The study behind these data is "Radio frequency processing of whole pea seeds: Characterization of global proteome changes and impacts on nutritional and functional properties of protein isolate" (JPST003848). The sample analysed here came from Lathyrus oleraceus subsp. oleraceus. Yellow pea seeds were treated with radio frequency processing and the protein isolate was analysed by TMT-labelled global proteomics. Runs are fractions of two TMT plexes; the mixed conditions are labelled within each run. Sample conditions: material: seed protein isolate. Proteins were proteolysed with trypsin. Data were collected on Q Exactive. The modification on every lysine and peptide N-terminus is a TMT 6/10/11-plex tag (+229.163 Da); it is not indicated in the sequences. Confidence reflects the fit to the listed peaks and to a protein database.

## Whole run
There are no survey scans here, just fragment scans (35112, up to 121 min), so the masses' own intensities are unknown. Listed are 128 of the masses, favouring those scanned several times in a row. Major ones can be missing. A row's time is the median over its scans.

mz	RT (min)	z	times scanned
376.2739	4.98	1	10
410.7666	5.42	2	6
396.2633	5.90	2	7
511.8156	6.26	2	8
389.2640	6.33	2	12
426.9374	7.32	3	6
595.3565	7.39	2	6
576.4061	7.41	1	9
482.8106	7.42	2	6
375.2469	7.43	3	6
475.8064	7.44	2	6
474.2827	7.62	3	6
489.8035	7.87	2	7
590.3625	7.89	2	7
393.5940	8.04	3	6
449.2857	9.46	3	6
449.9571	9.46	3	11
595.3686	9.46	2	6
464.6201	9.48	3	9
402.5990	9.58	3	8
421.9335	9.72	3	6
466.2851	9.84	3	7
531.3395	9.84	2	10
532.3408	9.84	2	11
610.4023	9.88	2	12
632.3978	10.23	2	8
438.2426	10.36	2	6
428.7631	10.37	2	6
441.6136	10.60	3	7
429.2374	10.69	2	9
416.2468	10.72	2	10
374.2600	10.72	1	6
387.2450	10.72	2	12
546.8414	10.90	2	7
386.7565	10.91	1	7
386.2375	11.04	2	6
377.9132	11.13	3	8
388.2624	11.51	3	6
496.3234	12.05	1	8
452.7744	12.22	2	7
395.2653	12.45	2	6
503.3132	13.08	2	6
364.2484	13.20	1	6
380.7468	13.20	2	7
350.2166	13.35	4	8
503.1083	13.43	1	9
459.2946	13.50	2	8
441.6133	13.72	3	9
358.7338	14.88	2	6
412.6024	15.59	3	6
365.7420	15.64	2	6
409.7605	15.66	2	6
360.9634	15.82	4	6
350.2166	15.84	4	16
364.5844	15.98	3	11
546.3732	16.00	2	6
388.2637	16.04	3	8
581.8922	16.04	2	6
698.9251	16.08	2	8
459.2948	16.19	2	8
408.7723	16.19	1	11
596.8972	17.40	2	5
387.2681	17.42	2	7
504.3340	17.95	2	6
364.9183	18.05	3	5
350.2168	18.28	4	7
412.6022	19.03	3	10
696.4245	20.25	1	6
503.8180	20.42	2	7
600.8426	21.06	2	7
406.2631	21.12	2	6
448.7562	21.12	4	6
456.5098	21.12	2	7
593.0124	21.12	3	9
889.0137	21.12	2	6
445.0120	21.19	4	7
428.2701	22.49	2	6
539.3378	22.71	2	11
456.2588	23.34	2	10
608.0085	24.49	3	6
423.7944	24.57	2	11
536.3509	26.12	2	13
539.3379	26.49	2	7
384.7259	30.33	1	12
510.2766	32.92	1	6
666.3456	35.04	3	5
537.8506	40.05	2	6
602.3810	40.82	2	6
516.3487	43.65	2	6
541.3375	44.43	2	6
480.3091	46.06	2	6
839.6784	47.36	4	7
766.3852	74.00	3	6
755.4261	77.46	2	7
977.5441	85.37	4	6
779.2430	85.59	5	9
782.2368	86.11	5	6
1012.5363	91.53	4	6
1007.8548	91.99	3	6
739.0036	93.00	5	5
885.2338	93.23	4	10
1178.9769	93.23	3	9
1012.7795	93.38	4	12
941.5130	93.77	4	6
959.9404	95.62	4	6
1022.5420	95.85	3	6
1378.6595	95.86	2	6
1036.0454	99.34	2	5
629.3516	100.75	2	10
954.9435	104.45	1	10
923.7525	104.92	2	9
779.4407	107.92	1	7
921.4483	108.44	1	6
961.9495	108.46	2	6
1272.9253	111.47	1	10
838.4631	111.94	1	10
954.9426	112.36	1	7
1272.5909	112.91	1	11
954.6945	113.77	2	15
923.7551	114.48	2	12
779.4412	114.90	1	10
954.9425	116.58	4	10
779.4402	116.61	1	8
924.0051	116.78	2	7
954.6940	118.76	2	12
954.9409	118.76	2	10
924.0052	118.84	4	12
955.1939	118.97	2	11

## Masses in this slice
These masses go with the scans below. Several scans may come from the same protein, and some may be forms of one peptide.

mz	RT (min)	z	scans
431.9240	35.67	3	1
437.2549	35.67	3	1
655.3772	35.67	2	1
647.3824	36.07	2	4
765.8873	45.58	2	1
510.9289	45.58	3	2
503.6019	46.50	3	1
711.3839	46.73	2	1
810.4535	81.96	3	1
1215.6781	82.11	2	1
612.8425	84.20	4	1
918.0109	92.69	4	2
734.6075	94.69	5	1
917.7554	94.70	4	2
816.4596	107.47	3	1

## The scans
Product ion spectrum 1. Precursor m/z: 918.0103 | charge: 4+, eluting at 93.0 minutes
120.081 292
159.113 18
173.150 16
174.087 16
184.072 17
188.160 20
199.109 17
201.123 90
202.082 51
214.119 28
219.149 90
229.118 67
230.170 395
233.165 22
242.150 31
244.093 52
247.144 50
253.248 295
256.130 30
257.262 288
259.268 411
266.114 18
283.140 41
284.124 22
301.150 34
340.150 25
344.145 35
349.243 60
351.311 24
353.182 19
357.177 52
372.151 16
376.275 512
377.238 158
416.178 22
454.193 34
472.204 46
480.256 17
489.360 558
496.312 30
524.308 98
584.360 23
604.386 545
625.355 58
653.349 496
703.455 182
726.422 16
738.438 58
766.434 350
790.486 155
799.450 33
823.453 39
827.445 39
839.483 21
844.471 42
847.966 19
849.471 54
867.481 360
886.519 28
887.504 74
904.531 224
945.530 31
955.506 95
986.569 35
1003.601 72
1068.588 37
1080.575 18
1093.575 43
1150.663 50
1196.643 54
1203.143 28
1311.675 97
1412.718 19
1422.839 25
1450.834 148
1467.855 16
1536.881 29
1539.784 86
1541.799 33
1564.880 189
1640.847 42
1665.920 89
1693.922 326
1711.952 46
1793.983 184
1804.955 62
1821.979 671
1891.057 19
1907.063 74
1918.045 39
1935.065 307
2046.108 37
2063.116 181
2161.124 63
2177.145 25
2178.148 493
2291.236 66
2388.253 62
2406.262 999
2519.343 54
Marked peaks:
2406.26 → b16
1821.98 → b11
489.36 → y2
604.39 → y3
376.28 → y1
653.35 → b3
2178.15 → b14
230.17 → intact tag
867.48 → b5
766.43 → b4
1693.92 → b10
1935.07 → b12
120.08 → imm F
904.53 → y6
1564.88 → b9
1793.98 → a11
703.46 → y4
2063.12 → b13
377.24 → b1
790.49 → y5
1450.83 → b8
524.31 → b2
955.51 → int(PEKNQ[Deamidated]Q)
201.12 → int(DL-CO)
219.15 → int(FV-CO)
1665.92 → a10
1907.06 → a12
887.50 → y6-NH3
1003.60 → y7
229.12 → int(DL)
2291.24 → b15
2161.12 → b14-NH3
2388.25 → b16-H2O
1804.96 → b11-NH3
349.24 → a1
738.44 → a4
625.36 → a3
849.47 → b5-H2O
2519.34 → b17
357.18 → int(LQD)
244.09 → int(NQ[Deamidated])
202.08 → int(NS)
247.14 → int(FV)
1150.66 → y8
472.20 → int(QDLD)
1093.58 → b7
283.14 → int(VNS-H2O)
827.45 → int(PEKNQ[Deamidated])
1918.05 → b12-NH3
2046.11 → b13-NH3
344.15 → int(DLD)
986.57 → y7-NH3
301.15 → int(VNS)
242.15 → int(QL)
496.31 → a2
1536.88 → a9
886.52 → y6-H2O
214.12 → int(VN)
1422.84 → a8
584.36 → int(PEK)
416.18 → int(NSVD)
839.48 → a5
1080.58 → b14-H2O++
184.07 → int(NS-H2O)
199.11 → int(TP)
372.15 → int(NQ[Deamidated]Q)
174.09 → int(NS-CO)
Possible peptides:
  FFELTPEKNQ[Deamidated]QLQDLDLFVNSVDLK: toss-up
  FFEITPEKNQ[Deamidated]QLQDLDIFVNSVDIK: toss-up
  FFELTPEKN[Deamidated]QQLQDLDLFVNSVDLK: long shot
From: Vicilin 47k (vc-2, D3VNE0)

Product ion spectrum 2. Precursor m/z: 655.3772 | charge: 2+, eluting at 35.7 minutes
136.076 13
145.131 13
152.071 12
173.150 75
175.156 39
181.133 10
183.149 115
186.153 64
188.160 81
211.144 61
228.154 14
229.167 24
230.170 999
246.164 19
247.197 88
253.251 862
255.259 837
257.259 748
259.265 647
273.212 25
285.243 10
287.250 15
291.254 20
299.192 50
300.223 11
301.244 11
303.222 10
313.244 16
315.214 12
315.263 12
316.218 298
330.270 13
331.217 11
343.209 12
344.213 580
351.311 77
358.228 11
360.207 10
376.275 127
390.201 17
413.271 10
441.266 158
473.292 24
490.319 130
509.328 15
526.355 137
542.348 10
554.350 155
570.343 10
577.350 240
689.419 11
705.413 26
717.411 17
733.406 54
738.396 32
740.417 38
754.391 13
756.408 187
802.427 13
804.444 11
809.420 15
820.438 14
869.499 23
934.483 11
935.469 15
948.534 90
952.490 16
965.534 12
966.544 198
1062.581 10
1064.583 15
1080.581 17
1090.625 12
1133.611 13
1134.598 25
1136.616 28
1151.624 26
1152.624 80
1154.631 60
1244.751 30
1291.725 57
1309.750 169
Marked peaks: nothing assigned
Possible peptides: not identified

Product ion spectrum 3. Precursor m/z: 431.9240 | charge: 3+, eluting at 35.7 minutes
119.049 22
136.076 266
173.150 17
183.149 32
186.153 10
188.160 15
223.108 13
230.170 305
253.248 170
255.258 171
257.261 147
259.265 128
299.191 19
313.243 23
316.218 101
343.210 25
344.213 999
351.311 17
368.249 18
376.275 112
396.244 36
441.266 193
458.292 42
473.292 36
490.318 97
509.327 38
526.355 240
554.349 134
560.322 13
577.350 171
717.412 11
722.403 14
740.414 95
Marked peaks:
344.21 → b1
230.17 → intact tag
136.08 → imm Y
526.36 → a3
441.27 → b2
577.35 → y3
554.35 → b3
376.28 → y1
316.22 → a1
490.32 → y2
740.41 → y4
473.29 → y2-NH3
722.40 → y4-H2O
560.32 → y3-NH3
717.41 → b4
Possible peptides:
  NPIYSNK: near certain
From: Vicilin 47k (vc-2, D3VNE0)

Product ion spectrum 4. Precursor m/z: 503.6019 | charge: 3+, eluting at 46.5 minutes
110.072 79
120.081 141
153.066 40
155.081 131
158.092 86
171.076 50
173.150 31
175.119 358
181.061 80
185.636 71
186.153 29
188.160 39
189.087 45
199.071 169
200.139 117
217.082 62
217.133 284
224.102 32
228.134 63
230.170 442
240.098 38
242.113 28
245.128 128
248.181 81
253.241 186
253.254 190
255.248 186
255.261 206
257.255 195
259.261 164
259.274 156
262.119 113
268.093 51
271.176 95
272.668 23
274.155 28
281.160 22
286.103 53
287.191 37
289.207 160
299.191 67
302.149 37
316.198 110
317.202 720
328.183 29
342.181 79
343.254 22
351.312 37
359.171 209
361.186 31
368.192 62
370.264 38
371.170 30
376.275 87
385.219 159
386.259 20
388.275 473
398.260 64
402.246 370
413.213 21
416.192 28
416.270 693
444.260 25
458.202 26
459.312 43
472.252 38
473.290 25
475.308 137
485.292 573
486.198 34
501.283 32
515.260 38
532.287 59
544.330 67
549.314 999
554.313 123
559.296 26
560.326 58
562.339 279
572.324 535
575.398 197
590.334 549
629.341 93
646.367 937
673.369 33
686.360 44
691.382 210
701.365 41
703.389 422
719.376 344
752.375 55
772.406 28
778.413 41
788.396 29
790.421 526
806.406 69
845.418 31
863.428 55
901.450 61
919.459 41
Marked peaks:
549.31 → y4
646.37 → y5
317.20 → b1
416.27 → b2
485.29 → b3-H2O
590.33 → b4
572.32 → b4-H2O
790.42 → y7
388.28 → a2
230.17 → intact tag
703.39 → y6
402.25 → y3
175.12 → y1
719.38 → b5
217.13 → int(PF-CO)
562.34 → a4
691.38 → a5
359.17 → int(PFN)
199.07 → int(SE-H2O)
289.21 → a1
385.22 → y3-NH3
120.08 → imm F
475.31 → a3
155.08 → int(GP)
245.13 → int(PF)
200.14 → int(NL-CO)
262.12 → int(FN)
271.18 → y2-NH3
629.34 → y5-NH3
158.09 → y1-NH3
806.41 → b6
398.26 → b2-H2O
228.13 → int(NL)
217.08 → int(SE)
901.45 → y8-H2O
532.29 → y4-NH3
863.43 → b7
189.09 → int(SE-CO)
686.36 → y6-NH3
778.41 → a6
919.46 → y8
701.37 → b5-H2O
472.25 → int(PFNL)
302.15 → int(GPF)
224.10 → int(SGP-H2O)
845.42 → b7-H2O
788.40 → b6-H2O
242.11 → int(SGP)
772.41 → y7-H2O
416.19 → int(GPFN)
Possible peptides:
  SVSSESGPFNLR: near certain
From: Vicilin 47k (vc-2, D3VNE0)

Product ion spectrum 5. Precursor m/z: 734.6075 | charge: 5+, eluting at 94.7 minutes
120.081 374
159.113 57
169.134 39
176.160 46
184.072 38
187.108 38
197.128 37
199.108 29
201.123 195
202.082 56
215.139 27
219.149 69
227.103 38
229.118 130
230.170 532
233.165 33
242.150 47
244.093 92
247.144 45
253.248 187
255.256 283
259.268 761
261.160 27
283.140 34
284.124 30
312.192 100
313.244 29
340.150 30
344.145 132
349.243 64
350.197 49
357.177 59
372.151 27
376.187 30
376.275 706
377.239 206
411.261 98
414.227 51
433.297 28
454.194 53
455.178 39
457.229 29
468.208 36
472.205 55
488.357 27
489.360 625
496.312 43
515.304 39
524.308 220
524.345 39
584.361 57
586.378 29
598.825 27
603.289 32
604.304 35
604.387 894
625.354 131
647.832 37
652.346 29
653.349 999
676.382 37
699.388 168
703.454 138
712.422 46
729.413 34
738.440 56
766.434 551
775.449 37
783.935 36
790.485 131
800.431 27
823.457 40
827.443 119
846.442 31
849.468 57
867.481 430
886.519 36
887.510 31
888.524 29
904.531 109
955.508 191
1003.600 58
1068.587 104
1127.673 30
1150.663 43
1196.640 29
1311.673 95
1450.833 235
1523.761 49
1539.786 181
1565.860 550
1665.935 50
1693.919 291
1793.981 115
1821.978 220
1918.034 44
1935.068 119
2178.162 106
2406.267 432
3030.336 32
Marked peaks:
653.35 → b3
604.39 → y3
376.28 → y1
489.36 → y2
766.43 → b4
1565.86 → b9
230.17 → intact tag
2406.27 → b16
867.48 → b5
120.08 → imm F
1693.92 → b10
1450.83 → b8
1821.98 → b11
524.31 → b2
377.24 → b1
201.12 → int(DL-CO)
955.51 → int(PEKN[Deamidated]QQ)
699.39 → int(PEKN[Deamidated])
703.45 → y4
344.15 → int(DLD)
625.35 → a3
790.49 → y5
229.12 → int(DL)
1935.07 → b12
827.44 → int(PEKN[Deamidated]Q)
1793.98 → a11
904.53 → y6
2178.16 → b14
312.19 → int(LTP)
244.09 → int(N[Deamidated]Q)
219.15 → int(FV-CO)
349.24 → a1
357.18 → int(LQD)
1003.60 → y7
849.47 → b5-H2O
584.36 → int(PEK)
159.11 → int(SV-CO)
202.08 → int(NS)
738.44 → a4
472.21 → int(QDLD)
1665.94 → a10
242.15 → int(QL)
247.14 → int(FV)
1918.03 → b12-NH3
1150.66 → y8
496.31 → a2
184.07 → int(NS-H2O)
187.11 → int(SV)
227.10 → int(PE)
197.13 → int(LT-H2O)
886.52 → y6-H2O
729.41 → int(KN[Deamidated]QQ)
233.17 → int(LF-CO)
887.51 → y6-NH3
376.19 → int(DLF)
586.38 → y3-H2O
457.23 → int(DLDL)
199.11 → int(TP)
261.16 → int(LF)
215.14 → int(LT)
372.15 → int(N[Deamidated]QQ)
Possible peptides:
  FFELTPEKN[Deamidated]QQLQDLDLFVNSVDLK: toss-up
  FFEITPEKN[Deamidated]QQLQDLDIFVNSVDIK: toss-up
Mass alone cannot separate the I and L versions.
From: Vicilin 47k (vc-2, D3VNE0)

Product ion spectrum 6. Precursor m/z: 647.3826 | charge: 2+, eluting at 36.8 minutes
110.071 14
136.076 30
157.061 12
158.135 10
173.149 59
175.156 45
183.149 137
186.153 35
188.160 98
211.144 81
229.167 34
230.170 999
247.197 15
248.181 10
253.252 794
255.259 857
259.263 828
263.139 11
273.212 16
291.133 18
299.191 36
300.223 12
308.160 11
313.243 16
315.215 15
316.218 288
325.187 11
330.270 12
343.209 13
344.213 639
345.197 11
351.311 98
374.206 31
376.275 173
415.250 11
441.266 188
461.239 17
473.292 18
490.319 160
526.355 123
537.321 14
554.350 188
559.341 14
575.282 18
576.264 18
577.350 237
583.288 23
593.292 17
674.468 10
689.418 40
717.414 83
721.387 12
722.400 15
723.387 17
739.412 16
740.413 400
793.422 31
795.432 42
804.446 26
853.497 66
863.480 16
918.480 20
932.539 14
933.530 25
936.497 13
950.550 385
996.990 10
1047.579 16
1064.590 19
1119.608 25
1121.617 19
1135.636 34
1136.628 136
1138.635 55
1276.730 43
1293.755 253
The same neutral mass as scan 3, in a different charge state. Recurring here: scan 3's b1, b2, b3, b4, y1, y2, y3 and y4.
Marked peaks:
230.17 → intact tag
344.21 → b1
740.41 → y4
950.55 → y6
316.22 → a1
1293.76 → precursor
577.35 → y3
554.35 → b3
441.27 → b2
376.28 → y1
490.32 → y2
526.36 → a3
717.41 → b4
853.50 → y5
689.42 → a4
374.21 → int(PIY)
136.08 → imm Y
804.45 → b5
933.53 → y6-NH3
918.48 → b6
473.29 → y2-NH3
575.28 → int(PIYSN)
723.39 → y4-NH3
461.24 → int(PIYS)
722.40 → y4-H2O
932.54 → y6-H2O
559.34 → y3-H2O
537.32 → b3-NH3
Possible peptides:
  NPIYSNK: near certain
From: Vicilin 47k (vc-2, D3VNE0)

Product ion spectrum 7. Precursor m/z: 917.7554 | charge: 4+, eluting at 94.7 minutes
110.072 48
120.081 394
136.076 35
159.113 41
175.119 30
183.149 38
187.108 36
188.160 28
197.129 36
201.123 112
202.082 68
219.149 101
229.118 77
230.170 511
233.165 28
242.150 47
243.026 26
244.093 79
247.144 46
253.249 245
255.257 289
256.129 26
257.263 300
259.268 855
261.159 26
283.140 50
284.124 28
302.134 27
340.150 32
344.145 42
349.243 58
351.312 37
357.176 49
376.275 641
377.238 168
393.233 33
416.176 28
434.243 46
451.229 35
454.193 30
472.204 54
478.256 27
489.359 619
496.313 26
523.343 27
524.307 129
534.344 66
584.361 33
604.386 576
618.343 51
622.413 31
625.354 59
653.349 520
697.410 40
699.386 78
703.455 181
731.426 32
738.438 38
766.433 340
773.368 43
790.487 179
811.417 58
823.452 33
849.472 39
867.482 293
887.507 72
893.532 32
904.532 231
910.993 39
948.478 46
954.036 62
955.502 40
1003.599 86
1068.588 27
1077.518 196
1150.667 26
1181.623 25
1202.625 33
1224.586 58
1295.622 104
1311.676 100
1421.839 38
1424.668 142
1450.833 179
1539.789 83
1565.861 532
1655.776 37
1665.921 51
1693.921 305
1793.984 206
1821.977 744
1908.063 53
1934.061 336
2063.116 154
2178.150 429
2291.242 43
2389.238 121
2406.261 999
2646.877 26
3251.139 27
Marked peaks:
376.28 → y1
489.36 → y2
604.39 → y3
653.35 → b3
230.17 → intact tag
120.08 → imm F
766.43 → b4
867.48 → b5
904.53 → y6
703.46 → y4
790.49 → y5
1450.83 → b8
377.24 → b1
524.31 → b2
1003.60 → y7
887.51 → y6-NH3
625.35 → a3
349.24 → a1
472.20 → int(QDLD)
357.18 → int(LQD)
344.15 → int(DLD)
910.99 → b11++
849.47 → b5-H2O
738.44 → a4
584.36 → int(PEK)
284.12 → int(SVD-H2O)
416.18 → int(NSVD)
302.13 → int(SVD)
1150.67 → y8
496.31 → a2
Possible peptides:
  FFELTPEKNQQLQDLDLFVNSVDLK: toss-up
  FFEITPEKNQQLQDLDIFVNSVDIK: toss-up
Mass alone cannot separate the I and L versions.
From: Vicilin 47k (vc-2, D3VNE0)

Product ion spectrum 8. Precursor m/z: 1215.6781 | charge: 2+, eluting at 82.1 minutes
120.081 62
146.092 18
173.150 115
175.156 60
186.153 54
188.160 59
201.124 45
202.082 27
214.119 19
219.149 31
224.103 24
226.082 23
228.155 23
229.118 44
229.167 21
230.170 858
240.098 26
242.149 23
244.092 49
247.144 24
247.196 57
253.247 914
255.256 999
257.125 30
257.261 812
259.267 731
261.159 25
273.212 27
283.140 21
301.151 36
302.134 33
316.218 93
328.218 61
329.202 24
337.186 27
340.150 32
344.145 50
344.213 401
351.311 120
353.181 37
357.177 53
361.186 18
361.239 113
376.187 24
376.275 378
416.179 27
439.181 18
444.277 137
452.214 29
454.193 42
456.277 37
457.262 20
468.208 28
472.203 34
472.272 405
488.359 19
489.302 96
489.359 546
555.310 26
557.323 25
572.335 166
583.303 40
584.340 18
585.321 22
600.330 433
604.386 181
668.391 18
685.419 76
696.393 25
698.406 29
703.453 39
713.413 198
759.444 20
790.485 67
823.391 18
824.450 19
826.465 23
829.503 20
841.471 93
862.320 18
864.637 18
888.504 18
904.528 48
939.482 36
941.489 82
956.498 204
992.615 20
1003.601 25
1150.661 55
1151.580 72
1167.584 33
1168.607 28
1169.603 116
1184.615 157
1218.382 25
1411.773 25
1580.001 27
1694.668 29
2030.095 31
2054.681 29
Marked peaks: nothing assigned
Possible peptides: unassigned

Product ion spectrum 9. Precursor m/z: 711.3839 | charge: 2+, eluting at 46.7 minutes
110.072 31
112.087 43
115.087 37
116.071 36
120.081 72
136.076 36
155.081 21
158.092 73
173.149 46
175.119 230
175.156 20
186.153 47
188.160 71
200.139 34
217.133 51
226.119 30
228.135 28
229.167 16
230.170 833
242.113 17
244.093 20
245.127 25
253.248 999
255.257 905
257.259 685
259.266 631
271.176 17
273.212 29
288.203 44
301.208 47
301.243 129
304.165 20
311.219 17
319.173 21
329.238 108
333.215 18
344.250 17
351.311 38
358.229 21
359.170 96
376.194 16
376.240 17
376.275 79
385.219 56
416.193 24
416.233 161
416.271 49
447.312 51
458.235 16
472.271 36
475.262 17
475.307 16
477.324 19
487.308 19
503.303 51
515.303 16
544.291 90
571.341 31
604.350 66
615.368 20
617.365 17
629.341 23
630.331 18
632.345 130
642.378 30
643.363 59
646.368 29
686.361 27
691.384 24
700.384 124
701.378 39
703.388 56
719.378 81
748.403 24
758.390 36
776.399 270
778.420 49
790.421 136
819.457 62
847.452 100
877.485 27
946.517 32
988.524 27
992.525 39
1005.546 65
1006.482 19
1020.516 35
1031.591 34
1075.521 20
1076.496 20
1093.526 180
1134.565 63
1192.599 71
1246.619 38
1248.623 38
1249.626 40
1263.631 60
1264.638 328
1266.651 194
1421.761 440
Relative to scan 4, this peptide measures about 87.03 Da lighter. Recurring here: that scan's y1, y5, y6 and y7. Moved by the same mass: scan 4's b2 to 329.24 (b1 here), b4 to 503.30 (b3 here), b5 to 632.35 (b4 here), b6 to 719.38 (b5 here), b7 to 776.40 (b6 here).
Marked peaks:
230.17 → intact tag
1421.76 → precursor
776.40 → b6
175.12 → y1
1093.53 → y10
790.42 → y7
632.35 → b4
301.24 → a1
329.24 → b1
359.17 → int(PFN)
719.38 → b5
158.09 → y1-NH3
120.08 → imm F
604.35 → a4
1134.57 → b9
385.22 → y3-NH3
703.39 → y6
503.30 → b3
416.27 → b2
288.20 → y2
112.09 → imm R-NH3
992.53 → a8
758.39 → b6-H2O
1020.52 → b8
646.37 → y5
686.36 → y6-NH3
748.40 → a6
416.19 → int(GPFN)
691.38 → a5
629.34 → y5-NH3
1076.50 → y10-NH3
1075.52 → y10-H2O
271.18 → y2-NH3
242.11 → int(SGP)
475.31 → a3
Possible peptides:
  VSSESGPFNLR: near certain
From: Vicilin 47k (vc-2, D3VNE0)

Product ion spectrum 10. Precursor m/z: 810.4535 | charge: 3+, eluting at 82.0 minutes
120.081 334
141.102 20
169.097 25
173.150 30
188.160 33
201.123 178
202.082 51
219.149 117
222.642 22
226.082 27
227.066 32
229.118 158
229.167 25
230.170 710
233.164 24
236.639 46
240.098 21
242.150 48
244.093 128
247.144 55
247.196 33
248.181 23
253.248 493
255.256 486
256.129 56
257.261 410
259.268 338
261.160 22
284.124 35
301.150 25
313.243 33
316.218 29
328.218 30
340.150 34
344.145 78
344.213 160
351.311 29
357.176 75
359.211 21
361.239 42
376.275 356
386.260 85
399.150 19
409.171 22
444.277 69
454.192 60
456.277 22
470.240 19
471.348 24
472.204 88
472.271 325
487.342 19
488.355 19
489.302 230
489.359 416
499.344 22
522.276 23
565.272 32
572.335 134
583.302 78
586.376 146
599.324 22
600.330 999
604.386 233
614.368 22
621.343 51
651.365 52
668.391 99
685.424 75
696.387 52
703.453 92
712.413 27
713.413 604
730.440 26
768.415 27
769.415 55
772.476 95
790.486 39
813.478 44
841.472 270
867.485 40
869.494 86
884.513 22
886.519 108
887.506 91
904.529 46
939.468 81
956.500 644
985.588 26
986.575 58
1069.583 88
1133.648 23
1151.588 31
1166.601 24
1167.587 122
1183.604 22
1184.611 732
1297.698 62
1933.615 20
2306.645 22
Marked peaks: nothing assigned
Possible peptides: no reliable match

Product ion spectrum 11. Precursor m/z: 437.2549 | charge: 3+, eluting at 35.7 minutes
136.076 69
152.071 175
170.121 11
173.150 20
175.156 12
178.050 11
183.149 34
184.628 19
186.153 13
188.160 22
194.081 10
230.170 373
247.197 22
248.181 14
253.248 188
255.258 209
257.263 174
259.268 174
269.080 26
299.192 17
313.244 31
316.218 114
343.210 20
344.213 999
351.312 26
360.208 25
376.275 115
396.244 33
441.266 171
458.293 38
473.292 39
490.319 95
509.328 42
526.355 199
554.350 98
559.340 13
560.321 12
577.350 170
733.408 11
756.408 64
Marked peaks: nothing assigned
Possible peptides: unidentified

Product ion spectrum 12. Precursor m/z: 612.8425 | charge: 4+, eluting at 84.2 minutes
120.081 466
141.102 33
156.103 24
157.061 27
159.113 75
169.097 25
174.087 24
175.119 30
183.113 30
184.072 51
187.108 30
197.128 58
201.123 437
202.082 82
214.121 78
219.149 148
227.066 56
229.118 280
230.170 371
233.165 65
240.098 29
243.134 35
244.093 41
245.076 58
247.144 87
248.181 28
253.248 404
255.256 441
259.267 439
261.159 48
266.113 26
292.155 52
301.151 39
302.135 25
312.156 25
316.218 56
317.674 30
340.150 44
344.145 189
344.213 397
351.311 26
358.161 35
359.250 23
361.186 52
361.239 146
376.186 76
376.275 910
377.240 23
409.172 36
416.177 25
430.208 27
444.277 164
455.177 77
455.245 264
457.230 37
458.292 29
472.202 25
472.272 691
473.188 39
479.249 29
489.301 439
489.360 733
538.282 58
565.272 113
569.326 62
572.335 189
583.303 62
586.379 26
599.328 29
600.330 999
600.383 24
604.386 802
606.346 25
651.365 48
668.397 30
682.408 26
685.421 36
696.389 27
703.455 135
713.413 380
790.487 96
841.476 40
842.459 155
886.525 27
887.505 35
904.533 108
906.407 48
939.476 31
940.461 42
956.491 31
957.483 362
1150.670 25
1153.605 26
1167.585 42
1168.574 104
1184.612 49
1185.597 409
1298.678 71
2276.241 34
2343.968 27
Marked peaks:
600.33 → b3
376.28 → y1
604.39 → y3
489.36 → y2
472.27 → b2
120.08 → imm F
201.12 → int(DL-CO)
1185.60 → b8
344.21 → b1
713.41 → b4
230.17 → intact tag
957.48 → b6
229.12 → int(DL)
455.25 → b2-NH3
572.34 → a3
344.15 → int(DLD)
444.28 → a2
842.46 → b5
219.15 → int(FV-CO)
703.46 → y4
904.53 → y6
1168.57 → b8-NH3
790.49 → y5
247.14 → int(FV)
202.08 → int(NS)
376.19 → int(DLF)
159.11 → int(SV-CO)
1298.68 → b9
233.17 → int(LF-CO)
583.30 → b3-NH3
245.08 → int(Q[Deamidated]D)
316.22 → a1
361.19 → int(FVN)
184.07 → int(NS-H2O)
261.16 → int(LF)
1167.59 → b8-H2O
940.46 → b6-NH3
301.15 → int(VNS)
473.19 → int(Q[Deamidated]DLD)
457.23 → int(DLDL)
685.42 → a4
887.51 → y6-NH3
358.16 → int(LQ[Deamidated]D)
243.13 → int(LQ[Deamidated])
939.48 → b6-H2O
187.11 → int(SV)
696.39 → b4-NH3
886.53 → y6-H2O
586.38 → y3-H2O
302.14 → int(SVD)
169.10 → int(SV-H2O)
416.18 → int(NSVD)
1150.67 → y8
174.09 → int(NS-CO)
359.25 → y1-NH3
Possible peptides:
  NQQLQ[Deamidated]DLDLFVNSVDLK: toss-up
  NQQLQ[Deamidated]DLDIFVNSVDIK: toss-up
Mass alone cannot separate the I and L versions.
From: Vicilin 47k (vc-2, D3VNE0)

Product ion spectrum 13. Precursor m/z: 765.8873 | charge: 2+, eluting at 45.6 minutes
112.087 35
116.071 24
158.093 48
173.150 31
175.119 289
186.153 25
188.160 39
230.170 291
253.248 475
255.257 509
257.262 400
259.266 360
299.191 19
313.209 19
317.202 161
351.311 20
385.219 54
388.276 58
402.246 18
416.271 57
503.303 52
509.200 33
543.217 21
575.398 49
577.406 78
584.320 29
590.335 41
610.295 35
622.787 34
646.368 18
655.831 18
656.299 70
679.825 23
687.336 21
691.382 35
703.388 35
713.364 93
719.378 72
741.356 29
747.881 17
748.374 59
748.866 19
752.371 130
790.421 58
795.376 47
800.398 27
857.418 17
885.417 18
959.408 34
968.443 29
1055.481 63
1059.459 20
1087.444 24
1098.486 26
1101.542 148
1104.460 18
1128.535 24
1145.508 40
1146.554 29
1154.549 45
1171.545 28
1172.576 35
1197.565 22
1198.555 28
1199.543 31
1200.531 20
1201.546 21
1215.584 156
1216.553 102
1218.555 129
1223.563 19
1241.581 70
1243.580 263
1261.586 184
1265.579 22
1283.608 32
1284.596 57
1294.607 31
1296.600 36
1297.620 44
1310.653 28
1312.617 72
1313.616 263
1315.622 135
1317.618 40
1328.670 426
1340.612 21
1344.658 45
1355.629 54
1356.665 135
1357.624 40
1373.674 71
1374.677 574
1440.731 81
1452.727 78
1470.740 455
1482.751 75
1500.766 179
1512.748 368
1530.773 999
Marked peaks:
1530.77 → precursor
1328.67 → a11
230.17 → intact tag
175.12 → y1
1243.58 → b10
317.20 → b1
1215.58 → a10
1356.67 → b11
713.36 → a5
790.42 → y7
388.28 → a2
416.27 → b2
385.22 → y3-NH3
503.30 → b3
158.09 → y1-NH3
590.34 → b4
112.09 → imm R-NH3
703.39 → y6
741.36 → b5
1098.49 → y10-NH3
885.42 → b7
646.37 → y5
402.25 → y3
857.42 → a7
Possible peptides:
  SVSSESGPFNLR and a sodium ion in place of a proton (+21.982 Da), position not fixed by the fragments: toss-up
From: Vicilin 47k (vc-2, D3VNE0), if the peptide is right

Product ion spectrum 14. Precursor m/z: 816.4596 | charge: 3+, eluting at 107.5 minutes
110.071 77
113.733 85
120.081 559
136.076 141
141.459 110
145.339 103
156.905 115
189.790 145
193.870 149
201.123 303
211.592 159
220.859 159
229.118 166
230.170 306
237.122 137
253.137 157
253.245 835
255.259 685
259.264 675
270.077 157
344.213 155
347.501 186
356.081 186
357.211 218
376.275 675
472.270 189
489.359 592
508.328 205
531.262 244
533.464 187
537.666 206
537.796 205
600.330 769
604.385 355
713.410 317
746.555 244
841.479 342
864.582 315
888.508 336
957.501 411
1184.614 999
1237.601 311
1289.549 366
Marked peaks:
1184.61 → b8
600.33 → b3
376.28 → y1
489.36 → y2
120.08 → imm F
604.39 → y3
841.48 → b5
713.41 → b4
230.17 → intact tag
472.27 → b2
344.21 → b1
Possible peptides:
  NQQLQDLDLFVNSVDLK: toss-up
  NQQLQDLDIFVNSVDIK: toss-up
Mass alone cannot separate the I and L versions.
From: Vicilin 47k (vc-2, D3VNE0)

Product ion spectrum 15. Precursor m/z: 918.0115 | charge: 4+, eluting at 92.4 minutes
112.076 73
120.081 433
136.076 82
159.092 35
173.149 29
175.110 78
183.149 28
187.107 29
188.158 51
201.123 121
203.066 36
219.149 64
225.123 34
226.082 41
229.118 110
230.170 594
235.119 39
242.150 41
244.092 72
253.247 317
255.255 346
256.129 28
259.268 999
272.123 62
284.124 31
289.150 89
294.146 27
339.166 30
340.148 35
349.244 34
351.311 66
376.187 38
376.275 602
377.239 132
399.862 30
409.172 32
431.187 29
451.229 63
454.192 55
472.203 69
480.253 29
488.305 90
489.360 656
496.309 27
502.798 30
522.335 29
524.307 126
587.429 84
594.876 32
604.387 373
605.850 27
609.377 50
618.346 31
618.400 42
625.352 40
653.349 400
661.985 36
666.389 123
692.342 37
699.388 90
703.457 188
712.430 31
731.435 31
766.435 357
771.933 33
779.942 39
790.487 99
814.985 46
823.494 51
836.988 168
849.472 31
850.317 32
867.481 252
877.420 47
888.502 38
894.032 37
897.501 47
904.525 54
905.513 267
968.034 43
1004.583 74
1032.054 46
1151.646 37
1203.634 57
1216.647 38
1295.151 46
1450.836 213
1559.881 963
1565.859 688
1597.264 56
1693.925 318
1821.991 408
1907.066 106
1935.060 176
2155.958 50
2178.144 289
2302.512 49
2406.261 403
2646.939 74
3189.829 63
Marked peaks:
1565.86 → b9
489.36 → y2
376.28 → y1
230.17 → intact tag
120.08 → imm F
1821.99 → b11
2406.26 → b16
653.35 → b3
604.39 → y3
766.44 → b4
1693.93 → b10
2178.14 → b14
867.48 → b5
1450.84 → b8
703.46 → y4
1935.06 → b12
377.24 → b1
524.31 → b2
201.12 → int(DL-CO)
229.12 → int(DL)
1907.07 → a12
790.49 → y5
699.39 → int(PEKN[Deamidated])
244.09 → int(N[Deamidated]Q)
472.20 → int(QDLD)
1203.63 → b16++
904.53 → y6
968.03 → b12++
242.15 → int(QL)
625.35 → a3
376.19 → int(DLF)
349.24 → a1
849.47 → b5-H2O
187.11 → int(SV)
496.31 → a2
Possible peptides:
  FFELTPEKN[Deamidated]QQLQDLDLFVNSVDLK: toss-up
  FFEITPEKN[Deamidated]QQLQDLDIFVNSVDIK: toss-up
Mass alone cannot separate the I and L versions.
From: Vicilin 47k (vc-2, D3VNE0)

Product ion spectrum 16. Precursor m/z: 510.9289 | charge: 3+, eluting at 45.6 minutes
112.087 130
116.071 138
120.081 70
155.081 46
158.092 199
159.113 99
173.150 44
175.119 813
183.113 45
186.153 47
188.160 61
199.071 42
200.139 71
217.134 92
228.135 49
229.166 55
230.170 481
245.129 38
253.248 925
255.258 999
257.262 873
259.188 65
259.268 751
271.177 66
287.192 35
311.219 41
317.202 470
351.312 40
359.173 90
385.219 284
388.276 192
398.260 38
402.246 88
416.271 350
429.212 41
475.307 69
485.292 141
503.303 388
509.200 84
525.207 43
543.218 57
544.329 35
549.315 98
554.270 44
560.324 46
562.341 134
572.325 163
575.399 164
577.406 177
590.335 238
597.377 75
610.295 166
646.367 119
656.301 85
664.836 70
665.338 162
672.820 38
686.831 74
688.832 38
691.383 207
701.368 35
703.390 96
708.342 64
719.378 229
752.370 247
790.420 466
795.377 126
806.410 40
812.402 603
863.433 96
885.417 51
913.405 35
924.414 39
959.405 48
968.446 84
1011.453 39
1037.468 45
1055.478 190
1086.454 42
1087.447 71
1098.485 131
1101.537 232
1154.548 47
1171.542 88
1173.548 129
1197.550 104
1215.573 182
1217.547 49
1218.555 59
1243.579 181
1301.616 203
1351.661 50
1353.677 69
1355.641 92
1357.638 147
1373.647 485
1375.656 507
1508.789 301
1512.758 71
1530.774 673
Against scan 4, this peptide measures about 21.98 Da heavier. Shared peaks include scan 4's b2, b4, y1, y3, y4, y5, y6 and y7. Moved by the same mass: scan 4's b7 to 885.42.
Marked peaks:
175.12 → y1
1530.77 → precursor
230.17 → intact tag
317.20 → b1
790.42 → y7
503.30 → b3
416.27 → b2
385.22 → y3-NH3
590.34 → b4
158.09 → y1-NH3
388.28 → a2
1243.58 → b10
572.33 → b4-H2O
485.29 → b3-H2O
562.34 → a4
1098.49 → y10-NH3
112.09 → imm R-NH3
646.37 → y5
1197.55 → y11-NH3
549.32 → y4
703.39 → y6
359.17 → int(PFN)
402.25 → y3
120.08 → imm F
475.31 → a3
271.18 → y2-NH3
885.42 → b7
924.41 → y8-NH3
1011.45 → y9-NH3
398.26 → b2-H2O
Possible peptides:
  SVSSESGPFNLR + a sodium ion in place of a proton (+21.982 Da) (site open): very likely
From: Vicilin 47k (vc-2, D3VNE0)

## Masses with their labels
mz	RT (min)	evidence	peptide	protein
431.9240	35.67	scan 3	NPIYSNK	vc-2
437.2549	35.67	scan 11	not assigned	-
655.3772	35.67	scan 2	not assigned	-
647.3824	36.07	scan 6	NPIYSNK	vc-2
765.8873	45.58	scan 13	SVSSESGPFNLR with a sodium ion in place of a proton (+21.982 Da); the site is not settled (only a guess)	vc-2, if the peptide is right
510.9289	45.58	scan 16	SVSSESGPFNLR plus a sodium ion in place of a proton (+21.982 Da), site not determined	vc-2
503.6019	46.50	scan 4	SVSSESGPFNLR	vc-2
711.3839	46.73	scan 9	VSSESGPFNLR	vc-2
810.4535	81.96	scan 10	not assigned	-
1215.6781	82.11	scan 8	not assigned	-
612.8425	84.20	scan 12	NQQLQ[Deamidated]DLDLFVNSVDLK (I or L uncertain)	vc-2
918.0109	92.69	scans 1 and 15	FFELTPEKN[Deamidated]QQLQDLDLFVNSVDLK (I or L uncertain)	vc-2
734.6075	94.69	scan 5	FFELTPEKN[Deamidated]QQLQDLDLFVNSVDLK (I or L uncertain)	vc-2
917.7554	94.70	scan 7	FFELTPEKNQQLQDLDLFVNSVDLK (I or L uncertain)	vc-2
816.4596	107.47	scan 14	NQQLQDLDLFVNSVDLK (I or L uncertain)	vc-2

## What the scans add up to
- Scans 1, 3, 4, 5, 6, 7, 9, 12, 14, 15 and 16: 5 peptides of Vicilin 47k (vc-2, D3VNE0). These scans cover residues 245-256, 259-265 and 269-293 of its 441 residues. Scan 13 may belong here too.